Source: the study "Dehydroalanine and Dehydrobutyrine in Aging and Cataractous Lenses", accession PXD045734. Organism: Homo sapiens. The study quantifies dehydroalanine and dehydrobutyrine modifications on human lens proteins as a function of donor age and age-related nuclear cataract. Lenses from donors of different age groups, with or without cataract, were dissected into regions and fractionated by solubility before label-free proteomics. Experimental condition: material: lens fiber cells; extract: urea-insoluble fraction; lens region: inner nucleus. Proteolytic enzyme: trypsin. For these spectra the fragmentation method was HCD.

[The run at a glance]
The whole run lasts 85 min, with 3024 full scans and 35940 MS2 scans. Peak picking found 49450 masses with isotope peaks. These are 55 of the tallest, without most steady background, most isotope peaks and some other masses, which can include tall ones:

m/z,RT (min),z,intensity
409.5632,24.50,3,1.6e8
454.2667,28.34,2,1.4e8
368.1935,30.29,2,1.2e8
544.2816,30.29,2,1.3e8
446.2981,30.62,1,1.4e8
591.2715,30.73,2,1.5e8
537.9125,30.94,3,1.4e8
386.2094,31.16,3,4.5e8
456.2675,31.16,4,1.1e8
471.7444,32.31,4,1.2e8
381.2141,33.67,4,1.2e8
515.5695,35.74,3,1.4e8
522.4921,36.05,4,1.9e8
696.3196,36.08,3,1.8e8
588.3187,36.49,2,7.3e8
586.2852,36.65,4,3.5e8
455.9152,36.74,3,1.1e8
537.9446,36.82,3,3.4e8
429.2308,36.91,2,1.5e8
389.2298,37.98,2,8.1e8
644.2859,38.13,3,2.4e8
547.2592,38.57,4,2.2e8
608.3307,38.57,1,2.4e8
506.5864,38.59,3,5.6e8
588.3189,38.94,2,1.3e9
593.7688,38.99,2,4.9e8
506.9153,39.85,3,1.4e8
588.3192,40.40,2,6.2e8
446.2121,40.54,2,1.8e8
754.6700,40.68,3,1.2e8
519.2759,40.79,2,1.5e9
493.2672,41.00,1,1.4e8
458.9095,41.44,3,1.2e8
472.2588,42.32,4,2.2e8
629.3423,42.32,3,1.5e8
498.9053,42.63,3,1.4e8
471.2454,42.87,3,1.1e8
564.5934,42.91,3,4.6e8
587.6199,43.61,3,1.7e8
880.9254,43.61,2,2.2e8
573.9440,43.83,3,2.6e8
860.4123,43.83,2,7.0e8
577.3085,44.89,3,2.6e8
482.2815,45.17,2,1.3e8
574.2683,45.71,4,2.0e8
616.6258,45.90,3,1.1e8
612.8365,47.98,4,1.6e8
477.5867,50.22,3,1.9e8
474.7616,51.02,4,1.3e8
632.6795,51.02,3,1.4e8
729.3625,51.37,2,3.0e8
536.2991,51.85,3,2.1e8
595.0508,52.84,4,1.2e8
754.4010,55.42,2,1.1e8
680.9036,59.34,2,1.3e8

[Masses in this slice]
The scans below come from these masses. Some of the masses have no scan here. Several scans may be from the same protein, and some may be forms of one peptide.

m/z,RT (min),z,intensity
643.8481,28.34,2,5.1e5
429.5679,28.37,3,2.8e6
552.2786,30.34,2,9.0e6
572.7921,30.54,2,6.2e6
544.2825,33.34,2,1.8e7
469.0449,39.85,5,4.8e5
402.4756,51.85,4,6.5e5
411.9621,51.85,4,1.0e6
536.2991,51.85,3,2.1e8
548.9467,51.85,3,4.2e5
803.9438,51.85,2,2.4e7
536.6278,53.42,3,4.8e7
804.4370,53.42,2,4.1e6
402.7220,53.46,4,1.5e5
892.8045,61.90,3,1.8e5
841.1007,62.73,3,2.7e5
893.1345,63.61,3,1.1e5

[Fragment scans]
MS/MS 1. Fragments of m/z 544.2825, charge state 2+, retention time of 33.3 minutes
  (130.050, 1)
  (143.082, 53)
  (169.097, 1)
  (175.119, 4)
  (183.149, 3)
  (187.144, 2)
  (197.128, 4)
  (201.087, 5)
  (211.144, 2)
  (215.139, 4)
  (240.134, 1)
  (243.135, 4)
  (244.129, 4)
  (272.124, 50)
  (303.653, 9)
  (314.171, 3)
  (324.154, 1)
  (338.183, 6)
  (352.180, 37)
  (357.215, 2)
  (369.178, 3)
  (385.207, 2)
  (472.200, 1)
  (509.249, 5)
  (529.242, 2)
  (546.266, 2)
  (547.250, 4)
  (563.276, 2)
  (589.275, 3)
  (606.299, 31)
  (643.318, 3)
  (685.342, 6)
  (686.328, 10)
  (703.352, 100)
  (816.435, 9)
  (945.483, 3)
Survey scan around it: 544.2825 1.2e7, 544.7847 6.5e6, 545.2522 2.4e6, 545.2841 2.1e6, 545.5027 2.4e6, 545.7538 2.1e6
First choice: AAELPPGNYR
Confidence in the match: very high, 99%
Matched peaks:
703.35	y6+
143.08	b2+
272.12	b3+
352.18	y6++
606.30	y5+
686.33	y6-NH3+
303.65	y5++
816.44	y7+
338.18	y2+
201.09	internal AE
509.25	y4+
244.13	a3+
215.14	internal EL-CO
175.12	y1+
243.14	internal EL
314.17	internal AEL
945.48	y8+
589.28	y5-NH3+
183.15	internal LP-CO
357.22	a4+
211.14	internal LP
385.21	b4+
529.24	internal PPGNY

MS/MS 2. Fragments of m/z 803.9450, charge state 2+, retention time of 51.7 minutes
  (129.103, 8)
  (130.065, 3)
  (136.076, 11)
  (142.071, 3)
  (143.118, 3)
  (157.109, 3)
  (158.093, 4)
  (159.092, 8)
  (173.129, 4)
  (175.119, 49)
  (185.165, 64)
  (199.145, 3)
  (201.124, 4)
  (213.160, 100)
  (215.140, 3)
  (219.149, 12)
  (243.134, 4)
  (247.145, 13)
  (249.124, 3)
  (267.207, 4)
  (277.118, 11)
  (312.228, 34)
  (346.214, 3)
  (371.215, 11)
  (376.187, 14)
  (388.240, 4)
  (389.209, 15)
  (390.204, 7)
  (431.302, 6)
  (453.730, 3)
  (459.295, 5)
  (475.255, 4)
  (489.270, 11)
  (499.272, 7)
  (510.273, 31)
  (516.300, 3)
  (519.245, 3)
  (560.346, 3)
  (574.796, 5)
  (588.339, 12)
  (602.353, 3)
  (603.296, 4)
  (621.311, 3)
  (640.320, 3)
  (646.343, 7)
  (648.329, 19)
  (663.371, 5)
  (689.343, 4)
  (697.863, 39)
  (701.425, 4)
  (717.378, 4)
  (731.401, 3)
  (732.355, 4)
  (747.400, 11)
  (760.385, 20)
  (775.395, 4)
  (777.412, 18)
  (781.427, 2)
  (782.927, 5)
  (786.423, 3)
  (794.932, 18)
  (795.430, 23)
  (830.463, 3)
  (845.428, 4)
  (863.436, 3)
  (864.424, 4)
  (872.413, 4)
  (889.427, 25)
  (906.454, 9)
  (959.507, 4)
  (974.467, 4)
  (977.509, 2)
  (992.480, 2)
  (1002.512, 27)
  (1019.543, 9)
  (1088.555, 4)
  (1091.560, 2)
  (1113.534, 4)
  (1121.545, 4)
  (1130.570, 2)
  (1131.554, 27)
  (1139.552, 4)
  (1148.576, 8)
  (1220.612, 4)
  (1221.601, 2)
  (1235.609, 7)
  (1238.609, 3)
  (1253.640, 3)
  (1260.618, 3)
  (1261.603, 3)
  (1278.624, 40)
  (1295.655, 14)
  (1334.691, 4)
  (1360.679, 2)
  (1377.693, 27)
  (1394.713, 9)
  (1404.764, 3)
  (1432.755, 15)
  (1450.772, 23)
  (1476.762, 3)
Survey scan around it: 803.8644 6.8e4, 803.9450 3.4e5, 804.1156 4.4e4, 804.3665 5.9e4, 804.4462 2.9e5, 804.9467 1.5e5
First choice: LVVFELENFQGRR
Confidence in the match: very high, 99%
Matched peaks:
213.16	b2+
185.17	a2+
175.12	y1+
1278.62	y10-NH3+
697.86	y11++
312.23	b3+
510.27	y8++
1377.69	y11-NH3+
1131.55	y9-NH3+
1002.51	y8-NH3+
889.43	y7-NH3+
795.43	prec-NH3++
760.39	y6-NH3+
648.33	y10++
777.41	y6+
794.93	prec-H2O++
1432.76	b12+
389.21	y6++
1295.66	y10+
376.19	internal VFE
247.15	internal VF
219.15	internal VF-CO
588.34	b5+
277.12	internal FE
489.27	internal VFEL
747.40	y12++
371.22	y3-NH3+
906.45	y7+
1019.54	y8+
1394.71	y11+
1148.58	y9+
499.27	y4-NH3+
646.34	y5-NH3+
390.20	internal FEL
431.30	a4+
459.30	b4+
663.37	y5+
574.80	y9++
388.24	y3+
701.43	b6+
243.13	internal EL
689.34	y11-NH3++
475.26	internal VVFE
158.09	y1-NH3+
830.46	b7+
215.14	internal EL-CO
519.25	internal FELE
516.30	y4+
199.15	internal VV
560.35	a5+
1476.76	y12-NH3+
346.21	internal VVF
453.73	y7++
157.11	y1-H2O+
249.12	internal FE-CO
1404.76	a12+
1091.56	b9+
1130.57	y9-H2O+

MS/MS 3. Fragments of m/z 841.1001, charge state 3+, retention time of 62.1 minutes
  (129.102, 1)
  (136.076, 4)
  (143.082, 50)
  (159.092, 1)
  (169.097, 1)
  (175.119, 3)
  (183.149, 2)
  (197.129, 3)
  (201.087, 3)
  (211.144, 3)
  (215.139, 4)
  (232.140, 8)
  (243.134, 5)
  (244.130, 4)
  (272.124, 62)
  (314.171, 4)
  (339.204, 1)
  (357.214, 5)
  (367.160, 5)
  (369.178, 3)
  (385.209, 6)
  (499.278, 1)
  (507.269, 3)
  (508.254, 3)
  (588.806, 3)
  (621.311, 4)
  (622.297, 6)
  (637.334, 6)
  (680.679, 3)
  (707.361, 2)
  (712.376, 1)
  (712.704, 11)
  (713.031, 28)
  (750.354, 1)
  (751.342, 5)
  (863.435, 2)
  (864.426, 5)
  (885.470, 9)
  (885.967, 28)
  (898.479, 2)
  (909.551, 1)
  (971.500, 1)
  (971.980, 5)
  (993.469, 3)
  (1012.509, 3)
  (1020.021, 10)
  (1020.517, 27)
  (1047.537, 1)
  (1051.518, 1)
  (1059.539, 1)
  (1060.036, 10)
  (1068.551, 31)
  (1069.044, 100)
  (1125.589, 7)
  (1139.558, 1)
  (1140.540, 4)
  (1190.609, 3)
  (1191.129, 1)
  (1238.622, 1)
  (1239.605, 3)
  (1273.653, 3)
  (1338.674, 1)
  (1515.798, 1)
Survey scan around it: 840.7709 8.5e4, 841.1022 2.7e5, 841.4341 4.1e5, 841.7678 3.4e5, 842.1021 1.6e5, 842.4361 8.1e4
Against scan 1, this peptide measures about 1433.73 Da heavier. The peaks in common include that scan's b2+, b3+, b4+ and y1+. Moved by the same mass, divided by the ion's charge: that scan's y5++ to 1020.52 (y17++ here), y6++ to 1069.04 (y18++ here).
First choice: AAELPPGN(+0.98)YRLVVFELENFQ(+0.98)GR
Confidence in the match: low, 50%
Not ruled out: AAELPPGN(+0.98)YRLVVFELEN(+0.98)FQGR (low, 45%)
Positional isomers that this scan does not fully resolve.
Matched peaks (best match):
1069.04	y18++
272.12	b3+
143.08	b2+
885.97	b16++
1020.52	y17++
1060.04	y18-H2O++
232.14	y2+
1125.59	y19++
385.21	b4+
622.30	y5+
367.16	internal PPGN(+0.98)
357.21	a4+
751.34	y6+
864.43	y7+
243.13	internal EL
971.98	y16++
136.08	Imm-Y
314.17	internal AEL
215.14	internal EL-CO
1140.54	y9+
244.13	a3+
175.12	y1+
201.09	internal AE
508.25	y4+
993.47	y8+
1239.61	y10+
211.14	internal LP
183.15	internal LP-CO
1338.67	y11+

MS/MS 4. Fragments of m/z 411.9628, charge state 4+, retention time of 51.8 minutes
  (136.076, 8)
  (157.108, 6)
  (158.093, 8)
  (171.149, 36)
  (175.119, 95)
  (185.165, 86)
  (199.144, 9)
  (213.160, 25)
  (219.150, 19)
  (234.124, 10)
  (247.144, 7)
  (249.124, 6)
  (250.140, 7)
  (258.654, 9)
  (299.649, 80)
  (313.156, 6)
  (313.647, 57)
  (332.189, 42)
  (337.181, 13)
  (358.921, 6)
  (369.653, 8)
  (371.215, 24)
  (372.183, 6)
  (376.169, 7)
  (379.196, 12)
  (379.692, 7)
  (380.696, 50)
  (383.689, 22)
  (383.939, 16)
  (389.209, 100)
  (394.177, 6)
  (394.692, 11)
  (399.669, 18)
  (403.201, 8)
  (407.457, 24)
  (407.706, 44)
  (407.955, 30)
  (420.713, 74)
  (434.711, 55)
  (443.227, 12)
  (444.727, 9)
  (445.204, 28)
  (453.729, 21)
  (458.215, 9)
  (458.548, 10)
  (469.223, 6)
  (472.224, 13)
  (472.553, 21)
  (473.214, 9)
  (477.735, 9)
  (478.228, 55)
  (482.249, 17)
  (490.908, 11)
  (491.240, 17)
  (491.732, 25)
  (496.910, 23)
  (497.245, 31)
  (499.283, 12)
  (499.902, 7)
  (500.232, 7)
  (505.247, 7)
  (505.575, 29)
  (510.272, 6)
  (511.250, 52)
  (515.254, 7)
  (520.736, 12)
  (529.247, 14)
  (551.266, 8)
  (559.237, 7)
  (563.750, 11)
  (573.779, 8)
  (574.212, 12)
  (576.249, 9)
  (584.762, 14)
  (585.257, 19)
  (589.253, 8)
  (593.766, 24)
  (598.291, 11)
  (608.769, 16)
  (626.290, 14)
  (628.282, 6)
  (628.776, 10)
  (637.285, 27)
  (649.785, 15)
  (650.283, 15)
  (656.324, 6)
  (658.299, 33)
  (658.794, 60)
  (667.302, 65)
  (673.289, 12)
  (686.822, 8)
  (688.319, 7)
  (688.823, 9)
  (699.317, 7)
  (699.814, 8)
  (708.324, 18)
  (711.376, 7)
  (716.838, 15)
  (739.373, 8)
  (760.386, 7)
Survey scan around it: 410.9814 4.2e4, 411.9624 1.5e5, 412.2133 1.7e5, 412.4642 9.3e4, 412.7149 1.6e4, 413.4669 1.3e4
Relative to scan 2, this peptide measures about 37.95 Da heavier. Recurring here: scan 2's b2+, y1+, y6++, y7++ and y8++. Shifted by that mass, divided by the ion's charge: that scan's b5+ to 626.29, b6+ to 739.37, y9++ to 593.77, y10++ to 667.30, y11++ to 716.84.
First choice: LVVFELENFQGRR plus a potassium ion in place of a proton (+37.956 Da), site not determined
Confidence in the match: high, 90%
Matched peaks:
389.21	y6++
175.12	y1+
185.17	a2+
667.30	y10++
658.79	y10-NH3++
478.23	y11+++
511.25	y12+++
380.70	y6-NH3++
407.71	prec-NH3++++
332.19	y5++
171.15	internal VV-CO
658.30	y10-H2O++
407.96	prec-NH3++++ 13C
445.20	y10+++
213.16	b2+
407.46	prec-H2O++++
371.22	y3-NH3+
593.77	y9++
383.69	y12++++
453.73	y7++
219.15	internal VF-CO
585.26	y9-NH3++
708.32	y11-NH3++
383.94	y12++++ 13C
716.84	y11++
584.76	y9-H2O++
626.29	b5+
499.28	y4-NH3+
199.14	internal VV
444.73	y7-H2O++
258.65	y4++
158.09	y1-NH3+
739.37	b6+
247.14	internal VF
760.39	y6-NH3+
250.14	y4-NH3++
157.11	y1-H2O+
510.27	y8++
358.92	y11++++

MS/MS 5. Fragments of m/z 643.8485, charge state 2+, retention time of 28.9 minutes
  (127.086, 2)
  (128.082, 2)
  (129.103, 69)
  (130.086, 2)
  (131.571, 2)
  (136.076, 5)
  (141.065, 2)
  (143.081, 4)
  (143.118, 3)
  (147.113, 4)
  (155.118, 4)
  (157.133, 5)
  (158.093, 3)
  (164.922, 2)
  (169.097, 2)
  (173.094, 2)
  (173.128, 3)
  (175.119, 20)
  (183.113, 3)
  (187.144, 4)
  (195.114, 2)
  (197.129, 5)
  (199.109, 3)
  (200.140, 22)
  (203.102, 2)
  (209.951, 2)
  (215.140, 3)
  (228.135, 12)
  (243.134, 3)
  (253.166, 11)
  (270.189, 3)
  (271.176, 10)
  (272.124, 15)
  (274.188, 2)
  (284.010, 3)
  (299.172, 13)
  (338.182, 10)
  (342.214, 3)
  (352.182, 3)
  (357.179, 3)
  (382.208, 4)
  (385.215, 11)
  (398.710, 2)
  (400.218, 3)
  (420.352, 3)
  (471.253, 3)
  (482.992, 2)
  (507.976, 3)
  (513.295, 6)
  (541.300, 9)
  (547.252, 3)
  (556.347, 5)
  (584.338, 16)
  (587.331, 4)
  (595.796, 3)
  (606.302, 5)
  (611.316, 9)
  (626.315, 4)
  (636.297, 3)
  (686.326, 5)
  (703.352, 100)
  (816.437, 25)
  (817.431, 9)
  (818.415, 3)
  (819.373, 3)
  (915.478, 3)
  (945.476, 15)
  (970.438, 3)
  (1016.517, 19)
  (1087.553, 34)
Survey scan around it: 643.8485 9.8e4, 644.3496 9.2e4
Compared with scan 1, this peptide measures about 199.13 Da heavier. Shared peaks include scan 1's y1+, y2+, y5+, y6+, y6++, y7+ and y8+. Moved by the same mass: that scan's b2+ to 342.21 (b4+ here), b3+ to 471.25 (b5+ here), b4+ to 584.34 (b6+ here).
First choice: AKAAELPPGNYR
Confidence in the match: very high, 99%
Matched peaks:
703.35	y6+
1087.55	y10+
816.44	y7+
200.14	b2+
175.12	y1+
1016.52	y9+
584.34	b6+
272.12	internal AAE
945.48	y8+
253.17	b3-H2O+
338.18	y2+
271.18	b3+
606.30	y5+
686.33	y6-NH3+
136.08	Imm-Y
556.35	a6+
143.08	internal AA
183.11	b2-NH3+
471.25	b5+
352.18	y6++
400.22	internal KAAE
342.21	b4+
243.13	internal EL
158.09	y1-NH3+
215.14	internal EL-CO
195.11	internal PP

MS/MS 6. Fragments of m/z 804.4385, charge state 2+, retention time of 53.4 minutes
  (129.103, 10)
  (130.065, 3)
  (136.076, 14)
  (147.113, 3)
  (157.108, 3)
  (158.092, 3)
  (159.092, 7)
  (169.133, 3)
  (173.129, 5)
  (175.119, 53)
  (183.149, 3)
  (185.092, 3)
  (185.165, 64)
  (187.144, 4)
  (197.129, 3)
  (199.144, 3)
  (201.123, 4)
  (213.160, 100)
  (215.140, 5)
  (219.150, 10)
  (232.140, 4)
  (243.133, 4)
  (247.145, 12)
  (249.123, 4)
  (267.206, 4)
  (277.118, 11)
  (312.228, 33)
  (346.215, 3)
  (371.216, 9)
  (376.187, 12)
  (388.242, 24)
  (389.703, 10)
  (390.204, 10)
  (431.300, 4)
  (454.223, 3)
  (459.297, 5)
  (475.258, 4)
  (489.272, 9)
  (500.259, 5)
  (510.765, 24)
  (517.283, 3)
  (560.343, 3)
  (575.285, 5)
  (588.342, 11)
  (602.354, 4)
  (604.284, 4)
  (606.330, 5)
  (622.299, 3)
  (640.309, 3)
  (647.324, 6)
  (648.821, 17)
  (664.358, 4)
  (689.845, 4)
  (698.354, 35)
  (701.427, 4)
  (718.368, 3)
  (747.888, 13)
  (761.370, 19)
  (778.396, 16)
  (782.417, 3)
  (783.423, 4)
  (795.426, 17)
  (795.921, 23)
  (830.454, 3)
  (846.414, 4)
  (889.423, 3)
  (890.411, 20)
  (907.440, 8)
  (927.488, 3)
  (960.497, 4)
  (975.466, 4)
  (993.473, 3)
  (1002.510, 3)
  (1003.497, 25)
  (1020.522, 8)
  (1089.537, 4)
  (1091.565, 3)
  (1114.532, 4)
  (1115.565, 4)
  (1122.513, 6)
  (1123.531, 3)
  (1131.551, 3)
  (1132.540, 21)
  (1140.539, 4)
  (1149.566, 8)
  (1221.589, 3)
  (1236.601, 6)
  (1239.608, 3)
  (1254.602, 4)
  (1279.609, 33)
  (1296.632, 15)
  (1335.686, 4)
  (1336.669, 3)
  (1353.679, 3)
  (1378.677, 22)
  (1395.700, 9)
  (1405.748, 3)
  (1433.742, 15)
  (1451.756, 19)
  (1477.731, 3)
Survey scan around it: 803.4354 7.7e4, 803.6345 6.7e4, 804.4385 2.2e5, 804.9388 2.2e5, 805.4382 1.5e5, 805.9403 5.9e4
Compared with scan 2, this peptide measures about 0.99 Da heavier. Recurring here: scan 2's b2+, b3+, b4+, b5+, b6+, y1+ and y3+. Shifted by that mass, divided by the ion's charge: that scan's b12+ to 1433.74, y4+ to 517.28, y5+ to 664.36, y6+ to 778.40, y6++ to 389.70.
First choice: LVVFELENFQ(+0.98)GRR
Confidence in the match: very high, 99%
Matched peaks:
213.16	b2+
185.17	a2+
175.12	y1+
698.35	y11++
1279.61	y10-NH3+
312.23	b3+
1003.50	y8-NH3+
388.24	y3+
510.77	y8++
795.92	prec-NH3++
1378.68	y11-NH3+
1132.54	y9-NH3+
890.41	y7-NH3+
761.37	y6-NH3+
795.43	prec-H2O++
648.82	y10++
778.40	y6+
1433.74	b12+
1296.63	y10+
747.89	y12++
376.19	internal VFE
247.15	internal VF
277.12	internal FE
588.34	b5+
390.20	internal FEL
219.15	internal VF-CO
389.70	y6++
489.27	internal VFEL
1395.70	y11+
371.22	y3-NH3+
907.44	y7+
1020.52	y8+
1149.57	y9+
647.32	y5-NH3+
500.26	y4-NH3+
459.30	b4+
215.14	internal EL-CO
575.29	y9++
243.13	internal EL
689.85	y11-NH3++
475.26	internal VVFE
664.36	y5+
431.30	a4+
701.43	b6+
249.12	internal FE-CO
1477.73	y12-NH3+
1131.55	y9-H2O+
560.34	a5+
640.31	y10-NH3++
927.49	b8-NH3+
346.22	internal VVF
157.11	y1-H2O+
889.42	y7-H2O+
454.22	y7++
1405.75	a12+
199.14	internal VV
158.09	y1-NH3+
517.28	y4+
1002.51	y8-H2O+

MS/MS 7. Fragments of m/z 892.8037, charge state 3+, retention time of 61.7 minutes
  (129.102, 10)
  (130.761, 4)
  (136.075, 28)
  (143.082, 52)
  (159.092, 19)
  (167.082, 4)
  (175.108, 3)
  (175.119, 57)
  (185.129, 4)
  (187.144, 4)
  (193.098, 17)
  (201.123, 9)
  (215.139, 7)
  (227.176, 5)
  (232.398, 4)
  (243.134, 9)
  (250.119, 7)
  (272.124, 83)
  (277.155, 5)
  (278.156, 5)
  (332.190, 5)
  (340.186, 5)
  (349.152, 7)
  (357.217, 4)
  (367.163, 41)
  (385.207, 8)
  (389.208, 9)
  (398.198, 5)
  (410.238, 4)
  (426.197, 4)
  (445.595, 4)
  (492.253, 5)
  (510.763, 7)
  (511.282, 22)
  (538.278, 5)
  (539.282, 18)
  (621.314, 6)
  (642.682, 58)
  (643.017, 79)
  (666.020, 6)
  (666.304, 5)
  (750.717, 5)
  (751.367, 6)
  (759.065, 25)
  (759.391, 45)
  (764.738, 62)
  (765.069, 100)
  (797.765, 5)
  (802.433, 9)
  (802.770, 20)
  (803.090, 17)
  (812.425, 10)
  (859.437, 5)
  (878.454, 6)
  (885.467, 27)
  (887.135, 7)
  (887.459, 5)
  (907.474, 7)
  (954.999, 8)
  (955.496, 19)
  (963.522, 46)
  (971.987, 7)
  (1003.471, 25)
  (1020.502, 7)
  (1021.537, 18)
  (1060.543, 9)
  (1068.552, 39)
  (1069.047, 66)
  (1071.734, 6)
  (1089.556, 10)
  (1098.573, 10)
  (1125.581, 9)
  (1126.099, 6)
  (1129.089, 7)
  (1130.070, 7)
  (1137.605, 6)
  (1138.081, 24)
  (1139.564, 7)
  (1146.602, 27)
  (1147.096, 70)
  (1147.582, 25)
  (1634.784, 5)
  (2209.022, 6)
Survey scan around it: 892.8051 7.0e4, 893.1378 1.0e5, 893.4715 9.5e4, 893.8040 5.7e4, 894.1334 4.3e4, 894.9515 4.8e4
Compared with scan 1, this peptide measures about 1588.84 Da heavier. The peaks in common include scan 1's b2+, b3+, b4+ and y1+. Shifted by that mass, divided by the ion's charge: scan 1's y6++ to 1146.60 (y19++ here).
First choice: AAELPPGN(+0.98)YRLVVFELENFQGRR
Confidence in the match: high, 90%
Matched peaks:
272.12	b3+
1147.10	y19++ 13C
175.12	y1+
143.08	b2+
963.52	y15++
367.16	internal PPGN(+0.98)
136.08	Imm-Y
1146.60	y19++
1138.08	y19-NH3++
802.77	y20+++ 13C
1089.56	y18-NH3++
802.43	y20+++
389.21	y6++
385.21	b4+
955.00	y15-NH3++
887.14	prec-NH3+++
1137.61	y19-H2O++
751.37	b8+
332.19	y5++
340.19	internal ELP
357.22	a4+

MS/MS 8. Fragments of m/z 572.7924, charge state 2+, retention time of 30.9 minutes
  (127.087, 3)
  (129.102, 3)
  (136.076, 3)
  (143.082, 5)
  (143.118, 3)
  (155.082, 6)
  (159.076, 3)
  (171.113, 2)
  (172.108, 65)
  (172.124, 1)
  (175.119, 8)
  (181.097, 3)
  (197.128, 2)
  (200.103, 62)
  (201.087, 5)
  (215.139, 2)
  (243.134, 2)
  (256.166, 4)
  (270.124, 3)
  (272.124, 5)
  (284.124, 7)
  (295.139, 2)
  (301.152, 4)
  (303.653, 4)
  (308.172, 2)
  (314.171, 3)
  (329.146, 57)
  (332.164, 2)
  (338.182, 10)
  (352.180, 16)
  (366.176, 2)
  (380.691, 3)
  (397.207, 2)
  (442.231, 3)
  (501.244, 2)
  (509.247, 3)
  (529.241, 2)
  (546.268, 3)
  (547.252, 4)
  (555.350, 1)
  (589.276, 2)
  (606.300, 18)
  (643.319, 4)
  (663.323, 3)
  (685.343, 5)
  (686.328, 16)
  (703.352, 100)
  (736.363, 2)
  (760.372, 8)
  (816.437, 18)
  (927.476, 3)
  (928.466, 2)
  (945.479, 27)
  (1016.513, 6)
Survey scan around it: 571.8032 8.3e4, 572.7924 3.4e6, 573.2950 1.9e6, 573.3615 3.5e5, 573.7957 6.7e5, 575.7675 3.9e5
Against scan 1, this peptide measures about 57.02 Da heavier. Shared peaks include that scan's y2+, y4+, y5+, y5++, y6+, y6++, y7+ and y8+. Shifted by that mass: that scan's b2+ to 200.10, b3+ to 329.15, b4+ to 442.23.
First choice: (+57.02)-AAELPPGNYR
Confidence in the match: high, 85%
Matched peaks:
703.35	y6+
172.11	a2+
200.10	b2+
329.15	b3+
945.48	y8+
606.30	y5+
816.44	y7+
352.18	y6++
686.33	y6-NH3+
338.18	y2+
175.12	y1+
1016.51	y9+
155.08	internal PG
201.09	internal AE
303.65	y5++
301.15	a3+
136.08	Imm-Y
442.23	b4+
927.48	y8-H2O+
509.25	y4+
314.17	internal AEL
127.09	internal PG-CO
215.14	internal EL-CO
589.28	y5-NH3+
529.24	internal PPGNY
295.14	y5-NH3++
366.18	internal PPGN
243.13	internal EL

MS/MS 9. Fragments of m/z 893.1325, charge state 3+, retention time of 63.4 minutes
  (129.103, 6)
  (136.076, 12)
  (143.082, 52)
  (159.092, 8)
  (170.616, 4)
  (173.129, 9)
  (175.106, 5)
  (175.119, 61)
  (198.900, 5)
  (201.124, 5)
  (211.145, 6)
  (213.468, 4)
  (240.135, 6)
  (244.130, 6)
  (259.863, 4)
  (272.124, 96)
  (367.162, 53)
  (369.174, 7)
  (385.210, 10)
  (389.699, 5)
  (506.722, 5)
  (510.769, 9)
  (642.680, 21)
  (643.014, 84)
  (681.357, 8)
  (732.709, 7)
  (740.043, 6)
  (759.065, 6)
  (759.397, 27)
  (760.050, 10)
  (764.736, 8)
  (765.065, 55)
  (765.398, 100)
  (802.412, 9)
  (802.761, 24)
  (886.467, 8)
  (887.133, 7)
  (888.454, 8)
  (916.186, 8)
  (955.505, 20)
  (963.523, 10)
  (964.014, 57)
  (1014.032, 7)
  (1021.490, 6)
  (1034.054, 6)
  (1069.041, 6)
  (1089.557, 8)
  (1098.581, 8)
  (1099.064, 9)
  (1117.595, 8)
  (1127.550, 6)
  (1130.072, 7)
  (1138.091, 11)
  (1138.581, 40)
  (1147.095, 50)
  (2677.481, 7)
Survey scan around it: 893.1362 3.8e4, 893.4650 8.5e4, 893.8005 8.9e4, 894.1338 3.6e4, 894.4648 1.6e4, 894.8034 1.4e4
Compared with scan 7, the neutral mass is about 0.99 Da heavier. The peaks in common include that scan's b2+, b3+, b4+ and y1+. Moved by the same mass, divided by the ion's charge: that scan's y6++ to 389.70, y15++ to 964.01, y19++ to 1147.10, y20+++ to 802.76.
First choice: AAELPPGN(+0.98)YRLVVFELENFQ(+0.98)GRR
Confidence in the match: moderate, 65%
Not ruled out: AAELPPGN(+0.98)YRLVVFELEN(+0.98)FQGRR (very low, 20%)
Positional isomers that this scan does not fully resolve.
Matched peaks (best match):
272.12	b3+
175.12	y1+
964.01	y15++
367.16	internal PPGN(+0.98)
143.08	b2+
1147.10	y19++
1138.58	y19-NH3++
802.76	y20+++
955.51	y15-NH3++
136.08	Imm-Y
1138.09	y19-H2O++
385.21	b4+
510.77	y8++
1089.56	y18-H2O++
1098.58	y18++
887.13	prec-H2O+++
244.13	a3+
211.15	internal LP
389.70	y6++

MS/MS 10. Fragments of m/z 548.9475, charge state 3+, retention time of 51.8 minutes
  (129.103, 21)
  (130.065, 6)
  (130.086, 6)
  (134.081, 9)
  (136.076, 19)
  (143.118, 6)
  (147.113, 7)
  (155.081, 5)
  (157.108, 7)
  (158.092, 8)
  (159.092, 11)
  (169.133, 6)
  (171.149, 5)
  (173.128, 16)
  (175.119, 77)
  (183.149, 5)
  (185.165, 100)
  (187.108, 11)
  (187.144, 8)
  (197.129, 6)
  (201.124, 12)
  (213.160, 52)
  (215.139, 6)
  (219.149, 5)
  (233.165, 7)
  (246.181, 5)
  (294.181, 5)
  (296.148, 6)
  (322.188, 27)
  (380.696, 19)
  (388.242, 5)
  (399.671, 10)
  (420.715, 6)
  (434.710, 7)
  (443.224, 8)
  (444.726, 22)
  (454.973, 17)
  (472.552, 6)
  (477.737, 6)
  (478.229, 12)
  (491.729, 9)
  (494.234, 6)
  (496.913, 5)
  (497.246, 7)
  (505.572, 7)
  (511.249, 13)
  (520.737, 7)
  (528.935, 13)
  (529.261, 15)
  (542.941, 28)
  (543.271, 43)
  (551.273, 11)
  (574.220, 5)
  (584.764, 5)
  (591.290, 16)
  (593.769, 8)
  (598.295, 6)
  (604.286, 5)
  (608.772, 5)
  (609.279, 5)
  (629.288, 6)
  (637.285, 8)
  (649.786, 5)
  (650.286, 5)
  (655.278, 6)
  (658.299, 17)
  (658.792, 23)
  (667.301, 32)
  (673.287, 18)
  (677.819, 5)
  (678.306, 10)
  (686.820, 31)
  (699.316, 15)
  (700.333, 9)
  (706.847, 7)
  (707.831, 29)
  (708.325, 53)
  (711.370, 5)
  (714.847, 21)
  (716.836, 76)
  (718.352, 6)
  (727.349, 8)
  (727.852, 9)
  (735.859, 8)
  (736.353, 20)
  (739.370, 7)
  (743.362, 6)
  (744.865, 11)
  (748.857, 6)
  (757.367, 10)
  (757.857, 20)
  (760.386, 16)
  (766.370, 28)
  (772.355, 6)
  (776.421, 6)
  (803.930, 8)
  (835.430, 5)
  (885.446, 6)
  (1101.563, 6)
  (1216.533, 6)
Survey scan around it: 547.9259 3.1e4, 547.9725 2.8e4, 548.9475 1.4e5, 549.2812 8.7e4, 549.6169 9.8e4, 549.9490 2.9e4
Compared with scan 2, this peptide measures about 37.95 Da heavier. The peaks in common include that scan's b2+, y1+ and y3+. Shifted by that mass, divided by the ion's charge: scan 2's b6+ to 739.37, y9++ to 593.77, y10++ to 667.30, y11++ to 716.84, y12++ to 766.37.
First choice: LVVFELENFQGRR + a calcium ion in place of two protons (+37.947 Da) (site open)
Confidence in the match: high, 90%
Matched peaks:
185.17	a2+
175.12	y1+
716.84	y11++
708.33	y11-NH3++
213.16	b2+
543.27	prec-NH3+++
667.30	y10++
707.83	y11-H2O++
542.94	prec-H2O+++
766.37	y12++
658.79	y10-NH3++
444.73	y7-H2O++
757.86	y12-NH3++
380.70	y6-NH3++
658.30	y10-H2O++
760.39	y6-NH3+
511.25	y12+++
478.23	y11+++
757.37	y12-H2O++
727.85	b12-NH3++ 13C
593.77	y9++
735.86	b12++
158.09	y1-NH3+
727.35	b12-NH3++
739.37	b6+
157.11	y1-H2O+
584.76	y9-H2O++
388.24	y3+

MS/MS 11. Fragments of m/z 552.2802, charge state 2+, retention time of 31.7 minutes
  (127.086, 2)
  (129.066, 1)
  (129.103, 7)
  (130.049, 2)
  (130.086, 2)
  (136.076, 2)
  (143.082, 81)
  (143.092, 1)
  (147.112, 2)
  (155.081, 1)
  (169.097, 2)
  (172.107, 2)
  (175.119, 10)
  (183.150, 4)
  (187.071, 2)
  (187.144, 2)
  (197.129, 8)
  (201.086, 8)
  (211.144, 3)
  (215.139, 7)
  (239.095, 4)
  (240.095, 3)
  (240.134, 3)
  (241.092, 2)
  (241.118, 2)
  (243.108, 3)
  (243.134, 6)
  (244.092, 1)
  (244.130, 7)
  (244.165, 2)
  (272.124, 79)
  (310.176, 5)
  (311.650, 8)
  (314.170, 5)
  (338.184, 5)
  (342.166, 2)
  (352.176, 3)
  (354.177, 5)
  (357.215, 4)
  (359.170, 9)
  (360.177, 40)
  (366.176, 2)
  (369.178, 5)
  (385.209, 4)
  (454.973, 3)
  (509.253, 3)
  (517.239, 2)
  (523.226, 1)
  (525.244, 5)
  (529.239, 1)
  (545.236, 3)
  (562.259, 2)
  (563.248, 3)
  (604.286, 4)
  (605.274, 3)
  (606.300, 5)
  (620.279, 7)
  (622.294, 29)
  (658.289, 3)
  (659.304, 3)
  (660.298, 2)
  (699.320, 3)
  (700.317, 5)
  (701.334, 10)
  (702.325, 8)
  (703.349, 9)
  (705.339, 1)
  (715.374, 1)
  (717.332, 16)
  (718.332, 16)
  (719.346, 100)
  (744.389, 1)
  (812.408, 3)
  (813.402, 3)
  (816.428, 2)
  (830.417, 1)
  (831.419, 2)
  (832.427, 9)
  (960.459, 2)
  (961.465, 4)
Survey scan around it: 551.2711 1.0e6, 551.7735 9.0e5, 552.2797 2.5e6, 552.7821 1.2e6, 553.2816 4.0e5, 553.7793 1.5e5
Relative to scan 1, this peptide measures about 16.00 Da heavier. The peaks in common include scan 1's b2+, b3+, b4+, y1+ and y2+. Shifted by that mass, divided by the ion's charge: that scan's y5+ to 622.29, y5++ to 311.65, y6+ to 719.35, y6++ to 360.18, y7+ to 832.43.
First choice: AAELPP(+15.99)GNYR
Confidence in the match: moderate, 75%
Matched peaks:
719.35	y6+
143.08	b2+
272.12	b3+
360.18	y6++
622.29	y5+
175.12	y1+
832.43	y7+
311.65	y5++
702.33	y6-NH3+
201.09	internal AE
215.14	internal EL-CO
244.13	a3+
243.13	internal EL
338.18	y2+
314.17	internal AEL
357.22	a4+
961.47	y8+
385.21	b4+
183.15	internal LP-CO
545.24	internal PP(+15.99)GNY
211.14	internal LP
605.27	y5-NH3+
136.08	Imm-Y

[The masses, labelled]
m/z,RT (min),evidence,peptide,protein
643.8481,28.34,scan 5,AKAAELPPGNYR,CRYBB1
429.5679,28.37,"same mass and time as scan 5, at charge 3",AKAAELPPGNYR,CRYBB1
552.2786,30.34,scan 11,AAELPP(+15.99)GNYR (uncertain),"CRYBB1, if the peptide is right"
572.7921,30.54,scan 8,(+57.02)-AAELPPGNYR,CRYBB1
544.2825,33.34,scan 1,AAELPPGNYR,CRYBB1
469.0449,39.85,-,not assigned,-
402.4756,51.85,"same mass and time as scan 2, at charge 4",LVVFELENFQGRR,CRYBB1
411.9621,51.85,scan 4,"LVVFELENFQGRR plus a potassium ion in place of a proton (+37.956 Da), site not determined",CRYBB1
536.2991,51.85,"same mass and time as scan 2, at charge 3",LVVFELENFQGRR,CRYBB1
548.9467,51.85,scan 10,"LVVFELENFQGRR, carrying a calcium ion in place of two protons (+37.947 Da) at an undetermined site",CRYBB1
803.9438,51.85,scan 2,LVVFELENFQGRR,CRYBB1
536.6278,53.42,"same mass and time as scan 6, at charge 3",LVVFELENFQ(+0.98)GRR,CRYBB1
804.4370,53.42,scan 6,LVVFELENFQ(+0.98)GRR,CRYBB1
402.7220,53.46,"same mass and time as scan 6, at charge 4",LVVFELENFQ(+0.98)GRR,CRYBB1
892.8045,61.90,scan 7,AAELPPGN(+0.98)YRLVVFELENFQGRR,CRYBB1
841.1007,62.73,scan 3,AAELPPGN(+0.98)YRLVVFELENFQ(+0.98)GR (site uncertain),CRYBB1
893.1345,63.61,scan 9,AAELPPGN(+0.98)YRLVVFELENFQ(+0.98)GRR (site uncertain),CRYBB1

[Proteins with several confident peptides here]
- Scans 1, 2, 3, 4, 5, 6, 7, 8, 9 and 10: 5 peptides of Beta-crystallin B1 (CRYBB1, P53674). These scans cover residues 49-73 of its 252 residues. Scan 11 may belong here too.